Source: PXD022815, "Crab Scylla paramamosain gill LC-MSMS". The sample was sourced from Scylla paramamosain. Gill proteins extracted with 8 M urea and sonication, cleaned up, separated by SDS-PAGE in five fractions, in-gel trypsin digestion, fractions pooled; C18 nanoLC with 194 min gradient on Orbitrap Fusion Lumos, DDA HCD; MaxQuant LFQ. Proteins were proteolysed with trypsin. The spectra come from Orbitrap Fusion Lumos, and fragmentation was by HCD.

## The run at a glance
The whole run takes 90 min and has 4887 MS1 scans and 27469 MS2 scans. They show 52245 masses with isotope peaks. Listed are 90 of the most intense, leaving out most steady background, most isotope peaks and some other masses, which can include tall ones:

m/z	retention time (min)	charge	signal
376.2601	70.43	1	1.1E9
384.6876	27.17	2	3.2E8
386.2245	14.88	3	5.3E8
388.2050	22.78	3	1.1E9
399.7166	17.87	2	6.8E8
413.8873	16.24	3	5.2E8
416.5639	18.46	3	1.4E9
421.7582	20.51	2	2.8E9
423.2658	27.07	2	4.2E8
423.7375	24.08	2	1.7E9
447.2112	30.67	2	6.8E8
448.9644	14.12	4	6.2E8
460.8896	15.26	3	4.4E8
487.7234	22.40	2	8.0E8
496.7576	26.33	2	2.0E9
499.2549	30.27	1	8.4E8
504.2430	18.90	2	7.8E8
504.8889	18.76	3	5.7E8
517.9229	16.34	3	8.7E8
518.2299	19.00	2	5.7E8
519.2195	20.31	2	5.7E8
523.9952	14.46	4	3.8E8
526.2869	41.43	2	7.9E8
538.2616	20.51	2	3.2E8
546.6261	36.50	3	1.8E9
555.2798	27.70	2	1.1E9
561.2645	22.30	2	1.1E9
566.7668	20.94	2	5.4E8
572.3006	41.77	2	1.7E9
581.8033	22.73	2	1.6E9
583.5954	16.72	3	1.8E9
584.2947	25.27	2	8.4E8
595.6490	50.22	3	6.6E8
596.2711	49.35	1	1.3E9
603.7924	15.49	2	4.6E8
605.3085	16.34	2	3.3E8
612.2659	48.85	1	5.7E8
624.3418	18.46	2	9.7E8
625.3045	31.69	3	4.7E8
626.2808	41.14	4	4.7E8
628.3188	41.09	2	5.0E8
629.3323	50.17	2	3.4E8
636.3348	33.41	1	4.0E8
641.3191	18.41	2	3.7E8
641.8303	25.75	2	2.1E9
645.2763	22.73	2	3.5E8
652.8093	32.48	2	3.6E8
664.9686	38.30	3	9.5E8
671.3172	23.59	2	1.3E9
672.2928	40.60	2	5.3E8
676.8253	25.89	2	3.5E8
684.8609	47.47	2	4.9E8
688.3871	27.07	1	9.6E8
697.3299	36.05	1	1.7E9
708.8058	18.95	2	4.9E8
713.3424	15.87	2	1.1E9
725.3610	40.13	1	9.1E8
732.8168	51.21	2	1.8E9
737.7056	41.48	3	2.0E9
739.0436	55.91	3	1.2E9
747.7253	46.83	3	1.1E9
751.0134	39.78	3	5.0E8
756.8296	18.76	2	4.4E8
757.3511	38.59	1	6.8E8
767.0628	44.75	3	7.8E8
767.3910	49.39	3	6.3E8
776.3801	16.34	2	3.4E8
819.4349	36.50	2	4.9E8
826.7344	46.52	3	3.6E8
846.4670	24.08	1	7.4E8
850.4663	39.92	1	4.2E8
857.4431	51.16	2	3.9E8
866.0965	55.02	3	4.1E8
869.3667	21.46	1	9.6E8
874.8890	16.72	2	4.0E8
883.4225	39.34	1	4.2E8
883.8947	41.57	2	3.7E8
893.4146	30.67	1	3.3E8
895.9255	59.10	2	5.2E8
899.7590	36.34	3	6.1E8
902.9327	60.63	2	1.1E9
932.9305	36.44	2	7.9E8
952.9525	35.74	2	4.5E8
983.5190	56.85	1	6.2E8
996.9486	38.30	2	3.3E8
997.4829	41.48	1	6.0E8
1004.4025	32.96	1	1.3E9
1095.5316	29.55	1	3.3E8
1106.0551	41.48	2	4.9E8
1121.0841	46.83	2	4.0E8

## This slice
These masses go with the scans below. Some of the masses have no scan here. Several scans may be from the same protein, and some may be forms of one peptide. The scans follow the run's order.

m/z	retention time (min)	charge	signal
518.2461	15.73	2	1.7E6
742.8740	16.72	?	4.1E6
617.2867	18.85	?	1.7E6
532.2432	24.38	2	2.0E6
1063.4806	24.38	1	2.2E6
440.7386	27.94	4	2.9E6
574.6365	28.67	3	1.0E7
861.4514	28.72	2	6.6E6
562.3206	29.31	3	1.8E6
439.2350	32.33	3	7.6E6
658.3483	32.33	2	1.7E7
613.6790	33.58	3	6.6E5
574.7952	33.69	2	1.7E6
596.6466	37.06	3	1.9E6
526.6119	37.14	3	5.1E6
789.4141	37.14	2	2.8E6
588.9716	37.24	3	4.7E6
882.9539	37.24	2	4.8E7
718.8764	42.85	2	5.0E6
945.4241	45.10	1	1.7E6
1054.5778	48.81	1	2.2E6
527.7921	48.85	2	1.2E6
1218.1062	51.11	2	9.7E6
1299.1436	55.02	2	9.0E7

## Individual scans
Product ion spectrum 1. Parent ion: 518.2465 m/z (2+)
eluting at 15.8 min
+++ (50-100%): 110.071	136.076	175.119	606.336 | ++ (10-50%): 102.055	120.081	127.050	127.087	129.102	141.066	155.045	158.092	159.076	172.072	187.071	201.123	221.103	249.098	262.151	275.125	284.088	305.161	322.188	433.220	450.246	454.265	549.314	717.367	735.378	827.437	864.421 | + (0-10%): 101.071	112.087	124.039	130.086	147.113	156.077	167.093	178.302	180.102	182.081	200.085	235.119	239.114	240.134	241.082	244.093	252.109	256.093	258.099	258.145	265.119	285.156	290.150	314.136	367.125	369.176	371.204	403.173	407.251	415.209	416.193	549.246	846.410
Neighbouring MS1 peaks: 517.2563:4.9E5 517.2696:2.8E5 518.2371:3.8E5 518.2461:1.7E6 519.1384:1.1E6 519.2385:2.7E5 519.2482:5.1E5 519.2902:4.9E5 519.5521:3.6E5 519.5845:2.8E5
Peak annotations: 175.119 [y1 +R], 322.188 [y2 +F], 450.246 [y3 +Q], 549.314 [y4 +V], 606.336 [y5 +G], 735.378 [y6 +E], 864.421 [y7 +E], 172.072 [b2 +GN], 158.092 [y1-NH3], 305.161 [y2-NH3], 433.220 [y3-NH3], 717.367 [y6-H2O], 846.410 [y7-H2O], 155.045 [b2-NH3], 284.088 [b3-NH3], 159.076 [int. EG-CO], 187.071 [int. EG], 244.093 [int. NE], 285.156 [int. GVQ], 101.071 [immonium Q], 102.055 [immonium E], 112.087 [immonium R-NH3], 120.081 [immonium F]
Hits:
1) GNEEGVQFR 99%

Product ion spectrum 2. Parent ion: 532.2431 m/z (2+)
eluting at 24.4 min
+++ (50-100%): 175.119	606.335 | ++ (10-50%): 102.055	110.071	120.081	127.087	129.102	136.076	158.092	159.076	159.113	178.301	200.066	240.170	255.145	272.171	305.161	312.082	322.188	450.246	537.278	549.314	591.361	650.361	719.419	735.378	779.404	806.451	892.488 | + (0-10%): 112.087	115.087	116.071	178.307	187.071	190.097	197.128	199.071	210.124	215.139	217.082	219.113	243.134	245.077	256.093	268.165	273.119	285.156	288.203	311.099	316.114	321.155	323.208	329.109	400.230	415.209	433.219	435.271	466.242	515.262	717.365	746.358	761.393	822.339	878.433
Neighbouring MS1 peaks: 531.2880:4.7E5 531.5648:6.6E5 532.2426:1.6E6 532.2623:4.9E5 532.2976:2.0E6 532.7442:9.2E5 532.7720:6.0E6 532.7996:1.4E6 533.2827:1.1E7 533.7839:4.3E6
Compared with scan 1, the neutral mass is about 27.99 Da heavier. The peaks in common include scan 1's y1, y2, y3, y4, y5 and y6. Shifted by that mass: that scan's b2 to 200.066.
Peak annotations: 175.119 [y1 +R], 322.188 [y2 +F], 450.246 [y3 +Q], 549.314 [y4 +V], 606.335 [y5 +G], 735.378 [y6 +E], 200.066 [b2 +[Formyl]-GN], 329.109 [b3 +E], 158.092 [y1-NH3], 305.161 [y2-NH3], 433.219 [y3-NH3], 717.365 [y6-H2O], 311.099 [b3-H2O], 312.082 [b3-NH3], 285.156 [int. GVQ], 316.114 [int. EEG], 102.055 [immonium E], 112.087 [immonium R-NH3], 120.081 [immonium F]
Hits:
1) [Formyl]-GNEEGVQFR 85%

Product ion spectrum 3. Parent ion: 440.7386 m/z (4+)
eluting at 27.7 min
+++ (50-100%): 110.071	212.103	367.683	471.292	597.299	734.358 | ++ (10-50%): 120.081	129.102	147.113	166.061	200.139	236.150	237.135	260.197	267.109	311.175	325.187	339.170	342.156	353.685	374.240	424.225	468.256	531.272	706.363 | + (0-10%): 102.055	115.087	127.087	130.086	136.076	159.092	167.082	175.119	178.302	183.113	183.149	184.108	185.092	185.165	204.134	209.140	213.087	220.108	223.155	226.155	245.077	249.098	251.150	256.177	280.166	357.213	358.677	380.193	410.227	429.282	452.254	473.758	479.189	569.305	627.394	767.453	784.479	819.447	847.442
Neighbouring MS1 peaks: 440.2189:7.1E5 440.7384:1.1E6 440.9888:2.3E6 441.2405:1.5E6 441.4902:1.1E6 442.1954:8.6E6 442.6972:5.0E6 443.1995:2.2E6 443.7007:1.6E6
Peak annotations: 147.113 [y1 +K], 260.197 [y2 +I], 374.240 [y3 +N], 471.292 [y4 +P], 236.150 [y4²⁺], 256.177 [b2 +RV], 468.256 [b4 +PD], 597.299 [b5 +E], 734.358 [b6 +H], 367.683 [b6²⁺], 847.442 [b7 +I], 424.225 [b7²⁺], 473.758 [b8²⁺ +V], 531.272 [b9²⁺ +D], 129.102 [y1-H2O], 130.086 [y1-NH3], 357.213 [y3-NH3], 120.081 [b2-NH3²⁺], 358.677 [b6-H2O²⁺], 569.305 [a5], 706.363 [a6], 819.447 [a7], 184.108 [int. PN-CO], 185.092 [int. PD-CO], 212.103 [int. PN], 213.087 [int. PD], 223.155 [int. HI-CO], 245.077 [int. DE], 249.098 [int. EH-H2O], 251.150 [int. HI], 267.109 [int. EH], 325.187 [int. PNI], 380.193 [int. EHI], 479.189 [int. PDEH], 102.055 [immonium E], 110.071 [immonium H]
Hits:
1) RVPDEHIVDEVPNIK 99%

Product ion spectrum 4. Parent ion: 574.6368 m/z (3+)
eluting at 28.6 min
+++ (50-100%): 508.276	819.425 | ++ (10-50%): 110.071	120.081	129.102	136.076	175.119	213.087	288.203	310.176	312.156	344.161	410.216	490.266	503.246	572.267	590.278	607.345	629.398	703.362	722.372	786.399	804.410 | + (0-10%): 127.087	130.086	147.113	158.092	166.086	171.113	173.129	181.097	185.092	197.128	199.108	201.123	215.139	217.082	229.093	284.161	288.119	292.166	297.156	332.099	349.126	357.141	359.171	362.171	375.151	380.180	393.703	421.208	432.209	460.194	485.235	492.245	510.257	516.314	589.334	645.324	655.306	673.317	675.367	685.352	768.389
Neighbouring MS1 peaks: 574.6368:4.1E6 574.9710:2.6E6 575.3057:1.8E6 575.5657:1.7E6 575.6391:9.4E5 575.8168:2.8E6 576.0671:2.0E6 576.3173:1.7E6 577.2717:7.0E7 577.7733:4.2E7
Peak annotations: 147.113 [y1 +K], 310.176 [y2 +Y], 508.276 [y4 +PT], 607.345 [y5 +V], 722.372 [y6 +D], 819.425 [y7 +P], 410.216 [y7²⁺], 432.209 [b4], 503.246 [b5 +A], 590.278 [b6 +S], 703.362 [b7 +I], 804.410 [b8 +T], 129.102 [y1-H2O], 130.086 [y1-NH3], 292.166 [y2-H2O], 490.266 [y4-H2O], 589.334 [y5-H2O], 199.108 [b2-NH3], 485.235 [b5-H2O], 572.267 [b6-H2O], 685.352 [b7-H2O], 786.399 [b8-H2O], 393.703 [b8-H2O²⁺], 675.367 [a7], 173.129 [int. SI-CO], 185.092 [int. PD-CO], 197.128 [int. VP], 201.123 [int. SI], 213.087 [int. PD], 215.139 [int. IT], 217.082 [int. SE], 288.119 [int. SEA], 312.156 [int. VPD], 344.161 [int. PTY-H2O], 362.171 [int. PTY], 375.151 [int. SSEA], 510.257 [int. PDVPT], 673.317 [int. PDVPTY], 136.076 [immonium Y]
Hits:
1) KSSEASITVPDVPTYK 99%

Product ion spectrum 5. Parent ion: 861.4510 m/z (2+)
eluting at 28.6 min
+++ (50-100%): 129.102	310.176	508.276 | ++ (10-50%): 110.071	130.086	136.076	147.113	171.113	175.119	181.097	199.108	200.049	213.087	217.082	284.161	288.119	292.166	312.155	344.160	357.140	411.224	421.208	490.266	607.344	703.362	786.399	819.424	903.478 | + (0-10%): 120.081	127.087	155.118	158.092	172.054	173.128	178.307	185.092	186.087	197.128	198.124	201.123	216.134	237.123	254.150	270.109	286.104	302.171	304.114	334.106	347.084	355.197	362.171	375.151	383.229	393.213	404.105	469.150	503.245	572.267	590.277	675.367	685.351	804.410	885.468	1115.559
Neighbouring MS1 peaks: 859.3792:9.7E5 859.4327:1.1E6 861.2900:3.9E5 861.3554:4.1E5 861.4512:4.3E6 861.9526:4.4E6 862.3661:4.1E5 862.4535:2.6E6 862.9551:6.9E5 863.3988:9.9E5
Same neutral mass as scan 4, in a different charge state and at about the same time. The peaks in common include scan 4's b6, b7, b8, y1, y2, y4, y5 and y7.
Peak annotations: 147.113 [y1 +K], 310.176 [y2 +Y], 411.224 [y3 +T], 508.276 [y4 +P], 607.344 [y5 +V], 819.424 [y7 +PD], 216.134 [b2 +KS], 503.245 [b5 +SEA], 590.277 [b6 +S], 703.362 [b7 +I], 804.410 [b8 +T], 903.478 [b9 +V], 1115.559 [b11 +PD], 129.102 [y1-H2O], 130.086 [y1-NH3], 292.166 [y2-H2O], 393.213 [y3-H2O], 490.266 [y4-H2O], 198.124 [b2-H2O], 199.108 [b2-NH3], 572.267 [b6-H2O], 685.351 [b7-H2O], 786.399 [b8-H2O], 885.468 [b9-H2O], 675.367 [a7], 173.128 [int. SI-CO], 185.092 [int. PD-CO], 197.128 [int. VP], 201.123 [int. SI], 213.087 [int. PD], 217.082 [int. SE], 270.109 [int. SEA-H2O], 284.161 [int. SIT-H2O], 286.104 [int. SSE-H2O], 288.119 [int. SEA], 302.171 [int. SIT], 304.114 [int. SSE], 312.155 [int. VPD], 344.160 [int. PTY-H2O], 362.171 [int. PTY], 375.151 [int. SSEA], 136.076 [immonium Y]
Hits:
1) KSSEASITVPDVPTYK 99%

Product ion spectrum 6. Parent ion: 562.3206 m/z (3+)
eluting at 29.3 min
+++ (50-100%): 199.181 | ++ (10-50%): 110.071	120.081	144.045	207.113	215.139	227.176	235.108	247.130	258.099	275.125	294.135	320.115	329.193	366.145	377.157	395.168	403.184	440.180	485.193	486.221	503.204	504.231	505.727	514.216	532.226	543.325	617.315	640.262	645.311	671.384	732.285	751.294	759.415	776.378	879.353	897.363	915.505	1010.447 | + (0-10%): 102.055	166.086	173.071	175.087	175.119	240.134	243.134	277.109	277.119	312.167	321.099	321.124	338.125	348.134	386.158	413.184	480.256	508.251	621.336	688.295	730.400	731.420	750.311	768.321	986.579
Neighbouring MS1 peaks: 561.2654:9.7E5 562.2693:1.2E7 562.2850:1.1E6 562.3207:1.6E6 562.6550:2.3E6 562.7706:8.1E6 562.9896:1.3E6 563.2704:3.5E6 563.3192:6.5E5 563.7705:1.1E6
Peak annotations: 175.119 [y1 +R], 329.193 [y3 +PG], 543.325 [y5 +TL], 671.384 [y6 +Q], 235.108 [b2 +SF], 759.415 [b7], 915.505 [b9 +VG], 312.167 [y3-NH3], 207.113 [a2], 731.420 [a7], 120.081 [immonium F]
Hits:
1) SFTRPAVVGVQTLPGR 90%

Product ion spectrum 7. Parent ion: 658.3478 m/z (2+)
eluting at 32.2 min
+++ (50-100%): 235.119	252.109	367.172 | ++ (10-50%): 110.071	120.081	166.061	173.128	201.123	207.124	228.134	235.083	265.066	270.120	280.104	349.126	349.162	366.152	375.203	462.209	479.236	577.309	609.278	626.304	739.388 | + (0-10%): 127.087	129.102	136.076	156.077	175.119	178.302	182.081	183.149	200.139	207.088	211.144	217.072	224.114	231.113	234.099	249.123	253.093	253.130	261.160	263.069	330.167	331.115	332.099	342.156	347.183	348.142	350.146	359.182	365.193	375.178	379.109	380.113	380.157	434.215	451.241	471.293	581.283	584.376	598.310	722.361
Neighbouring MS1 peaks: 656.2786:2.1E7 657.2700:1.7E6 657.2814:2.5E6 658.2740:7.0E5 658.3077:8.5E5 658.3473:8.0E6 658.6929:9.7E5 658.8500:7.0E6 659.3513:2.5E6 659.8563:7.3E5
Peak annotations: 270.120 [y2 +HN], 367.172 [y3 +P], 577.309 [y5 +PI], 252.109 [b2 +NH], 366.152 [b3 +N], 479.236 [b4 +I], 626.304 [b5 +F], 739.388 [b6 +I], 253.093 [y2-NH3], 349.162 [y3-H2O], 350.146 [y3-NH3], 234.099 [b2-H2O], 235.083 [b2-NH3], 348.142 [b3-H2O], 349.126 [b3-NH3], 462.209 [b4-NH3], 609.278 [b5-NH3], 722.361 [b6-NH3], 224.114 [a2], 451.241 [a4], 598.310 [a5], 183.149 [int. IP-CO], 200.139 [int. NI-CO], 207.124 [int. PH-CO], 211.144 [int. IP], 228.134 [int. NI], 235.119 [int. PH], 261.160 [int. IF], 365.193 [int. HNI], 375.203 [int. NIF], 471.293 [int. IFIP], 110.071 [immonium H], 120.081 [immonium F]
Hits:
1) NHNIFIPIPHN 99%

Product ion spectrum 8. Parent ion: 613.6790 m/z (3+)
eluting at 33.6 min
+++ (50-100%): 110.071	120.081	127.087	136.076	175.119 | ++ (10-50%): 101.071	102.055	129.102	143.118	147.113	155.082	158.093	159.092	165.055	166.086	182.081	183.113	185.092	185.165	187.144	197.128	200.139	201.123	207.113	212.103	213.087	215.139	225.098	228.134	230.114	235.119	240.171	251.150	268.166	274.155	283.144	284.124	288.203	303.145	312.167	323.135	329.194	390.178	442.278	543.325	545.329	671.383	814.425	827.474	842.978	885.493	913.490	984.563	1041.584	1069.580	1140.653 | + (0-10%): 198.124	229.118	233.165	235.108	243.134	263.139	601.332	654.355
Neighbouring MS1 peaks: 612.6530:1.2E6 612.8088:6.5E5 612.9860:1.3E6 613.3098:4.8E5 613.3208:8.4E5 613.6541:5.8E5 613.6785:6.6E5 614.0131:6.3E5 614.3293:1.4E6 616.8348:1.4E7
Relative to scan 6, the neutral mass is about 154.08 Da heavier. Recurring here: that scan's y1, y3, y5 and y6. Shifted by that mass: scan 6's b7 to 913.490 (b9 here), b9 to 1069.580 (b11 here).
Peak annotations: 175.119 [y1 +R], 329.194 [y3 +PG], 442.278 [y4 +L], 543.325 [y5 +T], 671.383 [y6 +Q], 827.474 [y8 +GV], 842.978 [y16²⁺], 155.082 [b2 +GP], 814.425 [b8], 913.490 [b9 +V], 1069.580 [b11 +VG], 158.093 [y1-NH3], 312.167 [y3-NH3], 654.355 [y6-NH3], 127.087 [a2], 885.493 [a9], 1041.584 [a11], 268.166 [int. PAV], 101.071 [immonium Q], 120.081 [immonium F]
Hits:
1) GPSFTRPAVVGVQTLPGR 99%

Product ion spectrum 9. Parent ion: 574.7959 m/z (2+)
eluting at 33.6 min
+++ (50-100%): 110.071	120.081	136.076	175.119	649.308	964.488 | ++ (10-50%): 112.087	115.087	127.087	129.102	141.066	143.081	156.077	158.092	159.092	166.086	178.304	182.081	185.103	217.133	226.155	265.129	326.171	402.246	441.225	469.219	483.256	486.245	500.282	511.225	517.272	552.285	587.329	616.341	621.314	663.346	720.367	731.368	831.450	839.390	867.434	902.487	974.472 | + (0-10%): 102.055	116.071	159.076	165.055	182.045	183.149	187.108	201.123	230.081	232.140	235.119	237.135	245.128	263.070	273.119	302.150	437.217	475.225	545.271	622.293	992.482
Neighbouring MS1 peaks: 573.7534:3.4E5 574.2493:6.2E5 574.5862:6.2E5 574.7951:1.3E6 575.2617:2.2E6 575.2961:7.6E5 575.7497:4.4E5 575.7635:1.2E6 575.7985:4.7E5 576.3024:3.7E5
Peak annotations: 175.119 [y1 +R], 500.282 [y4 +PLD], 663.346 [y5 +Y], 720.367 [y6 +G], 867.434 [y7 +F], 964.488 [y8 +P], 185.103 [b1 +[Formyl]-R], 486.245 [b4 +PFG], 649.308 [b5 +Y], 974.472 [b8 +PLD], 158.092 [y1-NH3], 273.119 [y2-NH3], 483.256 [y4-NH3], 265.129 [b2-NH3], 469.219 [b4-NH3], 621.314 [a5], 217.133 [int. PF-CO], 245.128 [int. PF], 302.150 [int. PFG], 326.171 [int. PLD], 112.087 [immonium R-NH3], 120.081 [immonium F], 136.076 [immonium Y]
Hits:
1) [Formyl]-RPFGYPLDR 90%

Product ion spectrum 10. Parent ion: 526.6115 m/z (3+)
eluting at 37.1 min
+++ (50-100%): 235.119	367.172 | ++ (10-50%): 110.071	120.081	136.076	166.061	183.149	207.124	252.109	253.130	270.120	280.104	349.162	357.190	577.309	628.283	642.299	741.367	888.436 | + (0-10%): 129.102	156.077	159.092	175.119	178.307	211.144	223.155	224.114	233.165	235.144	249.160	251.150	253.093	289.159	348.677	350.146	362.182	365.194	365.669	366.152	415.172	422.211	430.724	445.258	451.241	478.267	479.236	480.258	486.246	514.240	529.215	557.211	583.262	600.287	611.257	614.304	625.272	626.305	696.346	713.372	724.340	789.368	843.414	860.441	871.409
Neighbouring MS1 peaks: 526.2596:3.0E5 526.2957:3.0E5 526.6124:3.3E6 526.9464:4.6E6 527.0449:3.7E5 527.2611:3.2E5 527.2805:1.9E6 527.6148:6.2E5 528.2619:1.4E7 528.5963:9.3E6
Against scan 7, this peptide measures about 262.13 Da heavier. The peaks in common include that scan's y2, y3 and y5. Moved by the same mass: scan 7's b2 to 514.240 (b4 here), b3 to 628.283 (b5 here), b4 to 741.367 (b6 here), b5 to 888.436 (b7 here).
Peak annotations: 270.120 [y2 +HN], 367.172 [y3 +P], 480.258 [y4 +I], 577.309 [y5 +P], 289.159 [y5²⁺], 514.240 [b4], 628.283 [b5 +N], 741.367 [b6 +I], 888.436 [b7 +F], 252.109 [y2-H2O], 253.093 [y2-NH3], 349.162 [y3-H2O], 350.146 [y3-NH3], 611.257 [b5-NH3], 724.340 [b6-NH3], 362.182 [b6-H2O²⁺], 871.409 [b7-NH3], 235.144 [a2], 486.246 [a4], 600.287 [a5], 713.372 [a6], 860.441 [a7], 183.149 [int. IP-CO], 207.124 [int. PH-CO], 211.144 [int. IP], 235.119 [int. PH], 365.194 [int. HNI], 366.152 [int. NHN], 415.172 [int. YNH], 445.258 [int. PIPH], 479.236 [int. NHNI], 529.215 [int. YNHN], 110.071 [immonium H], 120.081 [immonium F], 136.076 [immonium Y]
Hits:
1) VYNHNIFIPIPHN 99%

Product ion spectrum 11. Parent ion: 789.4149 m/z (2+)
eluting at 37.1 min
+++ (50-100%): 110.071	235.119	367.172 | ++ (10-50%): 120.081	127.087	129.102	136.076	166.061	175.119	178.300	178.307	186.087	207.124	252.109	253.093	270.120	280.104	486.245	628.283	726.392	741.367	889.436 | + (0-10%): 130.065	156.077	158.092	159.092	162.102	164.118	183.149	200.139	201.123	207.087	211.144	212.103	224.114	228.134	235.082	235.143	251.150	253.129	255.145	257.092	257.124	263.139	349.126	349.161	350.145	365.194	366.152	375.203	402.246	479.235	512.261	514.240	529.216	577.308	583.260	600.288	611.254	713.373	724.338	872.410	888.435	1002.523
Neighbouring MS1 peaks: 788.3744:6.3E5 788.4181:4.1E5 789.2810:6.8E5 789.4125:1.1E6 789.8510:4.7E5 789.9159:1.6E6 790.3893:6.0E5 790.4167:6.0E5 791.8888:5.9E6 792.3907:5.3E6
The same neutral mass as scan 10, at another charge and at about the same time. Recurring here: scan 10's b4, b5, b6, b7, y2, y3 and y5.
Peak annotations: 270.120 [y2 +HN], 367.172 [y3 +P], 577.308 [y5 +PI], 263.139 [b2 +VY], 514.240 [b4 +NH], 628.283 [b5 +N], 741.367 [b6 +I], 888.435 [b7 +F], 252.109 [y2-H2O], 253.093 [y2-NH3], 349.161 [y3-H2O], 350.145 [y3-NH3], 611.254 [b5-NH3], 724.338 [b6-NH3], 235.143 [a2], 486.245 [a4], 600.288 [a5], 713.373 [a6], 365.194 [int. HNI], 366.152 [int. NHN], 375.203 [int. NIF], 479.235 [int. NHNI], 512.261 [int. HNIF], 529.216 [int. YNHN], 110.071 [immonium H], 120.081 [immonium F], 136.076 [immonium Y]
Hits:
1) VYNHNIFIPIPHN 99%

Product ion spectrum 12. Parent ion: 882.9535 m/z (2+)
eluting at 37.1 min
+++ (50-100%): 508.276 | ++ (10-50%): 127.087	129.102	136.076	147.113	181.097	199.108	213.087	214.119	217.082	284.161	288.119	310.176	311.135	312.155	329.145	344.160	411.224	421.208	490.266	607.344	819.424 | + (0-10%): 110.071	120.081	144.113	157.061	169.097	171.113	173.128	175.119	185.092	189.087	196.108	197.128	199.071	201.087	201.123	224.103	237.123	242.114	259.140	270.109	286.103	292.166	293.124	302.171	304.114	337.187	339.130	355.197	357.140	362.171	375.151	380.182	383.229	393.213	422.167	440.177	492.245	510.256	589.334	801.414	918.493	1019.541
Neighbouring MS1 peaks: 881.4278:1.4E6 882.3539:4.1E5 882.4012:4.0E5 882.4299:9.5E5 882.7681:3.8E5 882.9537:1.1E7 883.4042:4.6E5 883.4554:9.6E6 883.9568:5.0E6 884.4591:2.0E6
Against scan 4, this peptide measures about 43.00 Da heavier. Recurring here: that scan's y1, y2, y4, y5 and y7.
Peak annotations: 147.113 [y1 +K], 310.176 [y2 +Y], 411.224 [y3 +T], 508.276 [y4 +P], 607.344 [y5 +V], 819.424 [y7 +PD], 918.493 [y8 +V], 1019.541 [y9 +T], 259.140 [b2 +K[Carbamyl]S], 129.102 [y1-H2O], 292.166 [y2-H2O], 393.213 [y3-H2O], 490.266 [y4-H2O], 589.334 [y5-H2O], 801.414 [y7-H2O], 242.114 [b2-NH3], 329.145 [b3-NH3], 144.113 [a1], 171.113 [int. PT-CO], 173.128 [int. SI-CO], 181.097 [int. PT-H2O], 185.092 [int. PD-CO], 189.087 [int. SE-CO], 197.128 [int. VP], 199.071 [int. SE-H2O], 199.108 [int. PT], 201.087 [int. EA], 201.123 [int. SI], 213.087 [int. PD], 217.082 [int. SE], 270.109 [int. SEA-H2O], 284.161 [int. SIT-H2O], 286.103 [int. SSE-H2O], 288.119 [int. SEA], 302.171 [int. SIT], 304.114 [int. SSE], 312.155 [int. VPD], 344.160 [int. PTY-H2O], 362.171 [int. PTY], 375.151 [int. SSEA], 510.256 [int. PDVPT], 136.076 [immonium Y]
Hits:
1) K[Carbamyl]SSEASITVPDVPTYK 55%
2) [Carbamyl]-KSSEASITVPDVPTYK 35%
Too few site-determining ions to place the modification firmly.

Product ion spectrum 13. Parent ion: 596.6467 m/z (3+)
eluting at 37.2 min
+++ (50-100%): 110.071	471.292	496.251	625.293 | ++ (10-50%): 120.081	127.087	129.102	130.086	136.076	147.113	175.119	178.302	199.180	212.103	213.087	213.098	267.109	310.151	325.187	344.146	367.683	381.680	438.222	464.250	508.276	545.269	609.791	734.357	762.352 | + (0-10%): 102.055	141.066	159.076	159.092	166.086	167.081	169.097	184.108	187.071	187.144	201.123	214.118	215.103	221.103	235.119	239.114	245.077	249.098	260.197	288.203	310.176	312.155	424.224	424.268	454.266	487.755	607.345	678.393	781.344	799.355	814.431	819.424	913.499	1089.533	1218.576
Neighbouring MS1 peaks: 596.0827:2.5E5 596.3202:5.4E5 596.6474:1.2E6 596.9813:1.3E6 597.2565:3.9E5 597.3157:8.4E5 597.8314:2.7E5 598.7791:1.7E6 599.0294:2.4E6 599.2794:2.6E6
Compared with scan 3, the neutral mass is about 27.99 Da heavier. The peaks in common include that scan's y1, y2 and y4. Shifted by that mass, divided by the ion's charge: scan 3's b4 to 496.251, b5 to 625.293, b6 to 762.352, b6²⁺ to 381.680, b7²⁺ to 438.222.
Peak annotations: 147.113 [y1 +K], 260.197 [y2 +I], 471.292 [y4 +PN], 814.431 [y7 +DEV], 913.499 [y8 +V], 496.251 [b4], 625.293 [b5 +E], 762.352 [b6 +H], 381.680 [b6²⁺], 438.222 [b7²⁺ +I], 487.755 [b8²⁺ +V], 1089.533 [b9 +D], 545.269 [b9²⁺], 1218.576 [b10 +E], 609.791 [b10²⁺], 129.102 [y1-H2O], 130.086 [y1-NH3], 454.266 [y4-NH3], 734.357 [a6], 184.108 [int. PN-CO], 212.103 [int. PN], 213.087 [int. PD], 215.103 [int. VD], 239.114 [int. EH-CO], 245.077 [int. DE], 249.098 [int. EH-H2O], 267.109 [int. EH], 312.155 [int. VPD], 325.187 [int. PNI], 344.146 [int. VDE], 102.055 [immonium E], 110.071 [immonium H]
Hits:
1) [Formyl]-RVPDEHIVDEVPNIK 85%

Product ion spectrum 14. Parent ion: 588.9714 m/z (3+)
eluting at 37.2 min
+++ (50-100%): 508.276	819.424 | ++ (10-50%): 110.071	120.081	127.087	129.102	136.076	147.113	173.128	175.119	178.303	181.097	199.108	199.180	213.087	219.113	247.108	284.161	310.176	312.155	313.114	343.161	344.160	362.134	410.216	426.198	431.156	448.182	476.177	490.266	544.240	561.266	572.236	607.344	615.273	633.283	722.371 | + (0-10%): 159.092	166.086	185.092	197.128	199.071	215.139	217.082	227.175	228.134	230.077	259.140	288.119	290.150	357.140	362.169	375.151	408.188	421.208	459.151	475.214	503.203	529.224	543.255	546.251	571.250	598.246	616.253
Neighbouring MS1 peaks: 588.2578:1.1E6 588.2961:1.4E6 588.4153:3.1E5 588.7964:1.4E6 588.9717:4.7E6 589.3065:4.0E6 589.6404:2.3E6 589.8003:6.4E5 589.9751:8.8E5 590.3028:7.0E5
Compared with scan 4, the neutral mass is about 43.00 Da heavier. Shared peaks include that scan's y1, y2, y4, y5, y6, y7 and y7²⁺. Shifted by that mass: scan 4's b4 to 475.214, b5 to 546.251, b6 to 633.283.
Peak annotations: 147.113 [y1 +K], 310.176 [y2 +Y], 508.276 [y4 +PT], 607.344 [y5 +V], 722.371 [y6 +D], 819.424 [y7 +P], 410.216 [y7²⁺], 259.140 [b2 +K[Carbamyl]S], 475.214 [b4 +SE], 546.251 [b5 +A], 633.283 [b6 +S], 129.102 [y1-H2O], 490.266 [y4-H2O], 529.224 [b5-NH3], 615.273 [b6-H2O], 616.253 [b6-NH3], 288.119 [int. SEA], 312.155 [int. VPD], 344.160 [int. PTY-H2O], 362.169 [int. PTY], 375.151 [int. SSEA], 136.076 [immonium Y]
Hits:
1) K[Carbamyl]SSEASITVPDVPTYK 80%
2) [Carbamyl]-KSSEASITVPDVPTYK 5%
Too few site-determining ions to place the modification firmly.

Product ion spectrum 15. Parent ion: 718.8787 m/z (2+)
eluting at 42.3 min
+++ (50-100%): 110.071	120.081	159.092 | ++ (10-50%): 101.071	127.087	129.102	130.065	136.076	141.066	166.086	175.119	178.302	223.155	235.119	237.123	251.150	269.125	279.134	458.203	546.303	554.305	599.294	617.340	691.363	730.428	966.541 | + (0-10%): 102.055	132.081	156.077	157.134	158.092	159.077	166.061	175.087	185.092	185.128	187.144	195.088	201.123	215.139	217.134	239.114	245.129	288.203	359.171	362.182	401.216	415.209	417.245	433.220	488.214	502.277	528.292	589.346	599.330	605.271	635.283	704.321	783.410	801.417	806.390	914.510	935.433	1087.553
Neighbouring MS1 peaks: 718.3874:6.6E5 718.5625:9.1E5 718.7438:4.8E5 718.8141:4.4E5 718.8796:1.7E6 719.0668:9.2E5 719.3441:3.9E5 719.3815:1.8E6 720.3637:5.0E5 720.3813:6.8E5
Peak annotations: 175.119 [y1 +R], 417.245 [y3 +LE], 159.077 [b2 +TG], 589.346 [b6], 158.092 [y1-NH3], 415.209 [y7-H2O²⁺], 141.066 [b2-H2O], 359.171 [b4-H2O], 102.055 [immonium E], 120.081 [immonium F]
Hits:
1) TGAFIVIDAMLER picked at isotope +1 20%
2) IAAMYGTLRGPMR 5%
Different peptides fit this precursor.

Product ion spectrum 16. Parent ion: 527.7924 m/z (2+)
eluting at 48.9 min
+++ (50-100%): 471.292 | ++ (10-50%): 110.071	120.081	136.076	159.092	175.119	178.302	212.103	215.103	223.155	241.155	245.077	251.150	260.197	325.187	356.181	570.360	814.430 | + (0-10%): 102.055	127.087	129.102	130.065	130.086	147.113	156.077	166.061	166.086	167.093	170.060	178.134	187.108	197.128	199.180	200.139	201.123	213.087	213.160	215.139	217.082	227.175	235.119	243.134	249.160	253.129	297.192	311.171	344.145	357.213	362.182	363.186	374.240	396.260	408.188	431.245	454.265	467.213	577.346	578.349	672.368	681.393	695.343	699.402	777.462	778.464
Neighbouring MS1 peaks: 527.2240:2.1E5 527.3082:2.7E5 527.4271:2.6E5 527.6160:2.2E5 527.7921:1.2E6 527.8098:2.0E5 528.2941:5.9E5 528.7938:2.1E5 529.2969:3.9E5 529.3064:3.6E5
Compared with scan 13, the neutral mass is about 733.35 Da lighter. Recurring here: that scan's y1, y2, y4 and y7. Shifted by that mass: that scan's b9 to 356.181 (b3 here).
Peak annotations: 147.113 [y1 +K], 260.197 [y2 +I], 374.240 [y3 +N], 471.292 [y4 +P], 570.360 [y5 +V], 699.402 [y6 +E], 814.430 [y7 +D], 241.155 [b2 +[Formyl]-IV], 356.181 [b3 +D], 129.102 [y1-H2O], 130.086 [y1-NH3], 357.213 [y3-NH3], 454.265 [y4-NH3], 681.393 [y6-H2O], 467.213 [b4-H2O], 213.160 [a2], 311.171 [int. VPN], 325.187 [int. PNI], 344.145 [int. VDE], 102.055 [immonium E]
Hits:
1) [Formyl]-IVDEVPNIK 90%

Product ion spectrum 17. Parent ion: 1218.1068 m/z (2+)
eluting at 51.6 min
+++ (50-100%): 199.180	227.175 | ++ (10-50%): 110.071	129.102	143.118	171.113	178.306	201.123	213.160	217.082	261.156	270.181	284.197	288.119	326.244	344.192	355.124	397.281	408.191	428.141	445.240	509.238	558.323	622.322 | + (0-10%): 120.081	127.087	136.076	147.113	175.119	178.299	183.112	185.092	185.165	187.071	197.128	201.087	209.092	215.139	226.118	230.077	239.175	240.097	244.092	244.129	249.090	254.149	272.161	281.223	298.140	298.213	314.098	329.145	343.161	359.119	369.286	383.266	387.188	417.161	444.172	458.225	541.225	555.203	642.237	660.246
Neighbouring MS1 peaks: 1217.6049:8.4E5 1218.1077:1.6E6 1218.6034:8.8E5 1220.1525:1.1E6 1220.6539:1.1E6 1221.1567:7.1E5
Peak annotations: 147.113 [y1 +K], 261.156 [y2 +N], 408.191 [y3 +M[Oxidation]], 509.238 [y4 +T], 622.322 [y5 +I], 227.175 [b2 +LL], 326.244 [b3 +V], 397.281 [b4 +A], 129.102 [y1-H2O], 244.129 [y2-NH3], 344.192 [y3-CH4SO], 445.240 [y4-CH4SO], 558.323 [y5-CH4SO], 199.180 [a2], 369.286 [a4], 254.149 [int. AVT-H2O], 270.181 [int. VAV], 272.161 [int. AVT], 284.197 [int. LVA], 288.119 [int. TDA], 329.145 [int. AEQ], 343.161 [int. QDV], 359.119 [int. NDE], 383.266 [int. LVAV], 387.188 [int. AVTD], 417.161 [int. TDAE], 444.172 [int. DAEQ]
Hits:
1) LLVAVTDAEQDVNDESIITM[Oxidation]NK picked at isotope +1 90%

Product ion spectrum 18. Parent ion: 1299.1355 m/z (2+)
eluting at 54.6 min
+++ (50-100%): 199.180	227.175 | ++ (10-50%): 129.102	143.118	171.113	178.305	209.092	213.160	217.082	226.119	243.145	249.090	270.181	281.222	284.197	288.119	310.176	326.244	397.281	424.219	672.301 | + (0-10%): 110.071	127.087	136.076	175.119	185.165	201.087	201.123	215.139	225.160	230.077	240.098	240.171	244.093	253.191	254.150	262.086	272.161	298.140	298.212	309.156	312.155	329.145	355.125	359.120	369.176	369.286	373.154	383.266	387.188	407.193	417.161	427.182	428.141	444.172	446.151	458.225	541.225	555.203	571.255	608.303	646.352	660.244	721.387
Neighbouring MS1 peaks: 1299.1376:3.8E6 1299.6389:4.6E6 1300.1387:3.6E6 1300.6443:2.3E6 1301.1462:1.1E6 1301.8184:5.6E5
Peak annotations: 310.176 [y2 +KY], 424.219 [y3 +N], 571.255 [y4 +M[Oxidation]], 672.301 [y5 +T], 227.175 [b2 +LL], 326.244 [b3 +V], 397.281 [b4 +A], 407.193 [y3-NH3], 608.303 [y5-CH4SO], 721.387 [y6-CH4SO], 199.180 [a2], 369.286 [a4], 254.150 [int. AVT-H2O], 270.181 [int. VAV], 272.161 [int. AVT], 284.197 [int. LVA], 288.119 [int. TDA], 329.145 [int. AEQ], 359.120 [int. NDE], 383.266 [int. LVAV], 387.188 [int. AVTD], 417.161 [int. TDAE], 444.172 [int. DAEQ], 446.151 [int. NDES], 136.076 [immonium Y]
Hits:
1) LLVAVTDAEQDVNDESIITM[Oxidation]NKY 90%

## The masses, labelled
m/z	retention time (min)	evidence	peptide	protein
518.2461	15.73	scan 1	GNEEGVQFR	Cryptocyanin (A0AAW0UDB6)
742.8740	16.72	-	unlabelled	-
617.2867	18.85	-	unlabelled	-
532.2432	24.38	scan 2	[Formyl]-GNEEGVQFR	Cryptocyanin (A0AAW0UDB6)
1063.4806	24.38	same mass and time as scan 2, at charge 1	[Formyl]-GNEEGVQFR	Cryptocyanin (A0AAW0UDB6)
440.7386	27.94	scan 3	RVPDEHIVDEVPNIK	Cryptocyanin (A0AAW0UDB6)
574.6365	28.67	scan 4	KSSEASITVPDVPTYK	Cryptocyanin (A0AAW0UDB6)
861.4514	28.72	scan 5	KSSEASITVPDVPTYK	Cryptocyanin (A0AAW0UDB6)
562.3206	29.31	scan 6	SFTRPAVVGVQTLPGR	Uncharacterized protein (A0AAW0UYQ3)
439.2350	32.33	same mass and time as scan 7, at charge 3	NHNIFIPIPHN	Cryptocyanin (A0AAW0UDB6)
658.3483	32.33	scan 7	NHNIFIPIPHN	Cryptocyanin (A0AAW0UDB6)
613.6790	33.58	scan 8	GPSFTRPAVVGVQTLPGR	Uncharacterized protein (A0AAW0UYQ3)
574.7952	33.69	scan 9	[Formyl]-RPFGYPLDR	Cryptocyanin (A0AAW0UDB6)
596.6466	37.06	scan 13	[Formyl]-RVPDEHIVDEVPNIK	Cryptocyanin (A0AAW0UDB6)
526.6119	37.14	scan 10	VYNHNIFIPIPHN	Cryptocyanin (A0AAW0UDB6)
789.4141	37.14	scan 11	VYNHNIFIPIPHN	Cryptocyanin (A0AAW0UDB6)
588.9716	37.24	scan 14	K[Carbamyl]SSEASITVPDVPTYK (site uncertain)	Cryptocyanin (A0AAW0UDB6)
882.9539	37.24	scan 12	K[Carbamyl]SSEASITVPDVPTYK (site uncertain)	Cryptocyanin (A0AAW0UDB6)
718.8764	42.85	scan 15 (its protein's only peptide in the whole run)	TGAFIVIDAMLER picked at isotope +1 (only a guess)	protein-tyrosine-phosphatase (A0AAW0UXT5), if the peptide is right (rests on one peptide)
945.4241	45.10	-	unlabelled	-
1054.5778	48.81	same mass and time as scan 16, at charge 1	[Formyl]-IVDEVPNIK	Cryptocyanin (A0AAW0UDB6)
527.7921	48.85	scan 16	[Formyl]-IVDEVPNIK	Cryptocyanin (A0AAW0UDB6)
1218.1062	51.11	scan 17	LLVAVTDAEQDVNDESIITM[Oxidation]NK picked at isotope +1	Cryptocyanin (A0AAW0UDB6) (or a close relative)
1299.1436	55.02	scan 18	LLVAVTDAEQDVNDESIITM[Oxidation]NKY	Cryptocyanin (A0AAW0UDB6) (or a close relative)

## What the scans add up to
- Scans 1, 2, 3, 4, 5, 7, 9, 10, 11, 12, 13, 14, 16, 17 and 18: 9 peptides of Cryptocyanin (O3P69_003805, A0AAW0UDB6). These scans cover residues 548-563, 593-624, 637-660 and 666-678 of its 678 residues. 2 of the peptides could also come from a close relative.
- Scans 6 and 8: 2 peptides of Uncharacterized protein (O3P69_007563, A0AAW0UYQ3). These scans cover residues 37-54 of its 132 residues.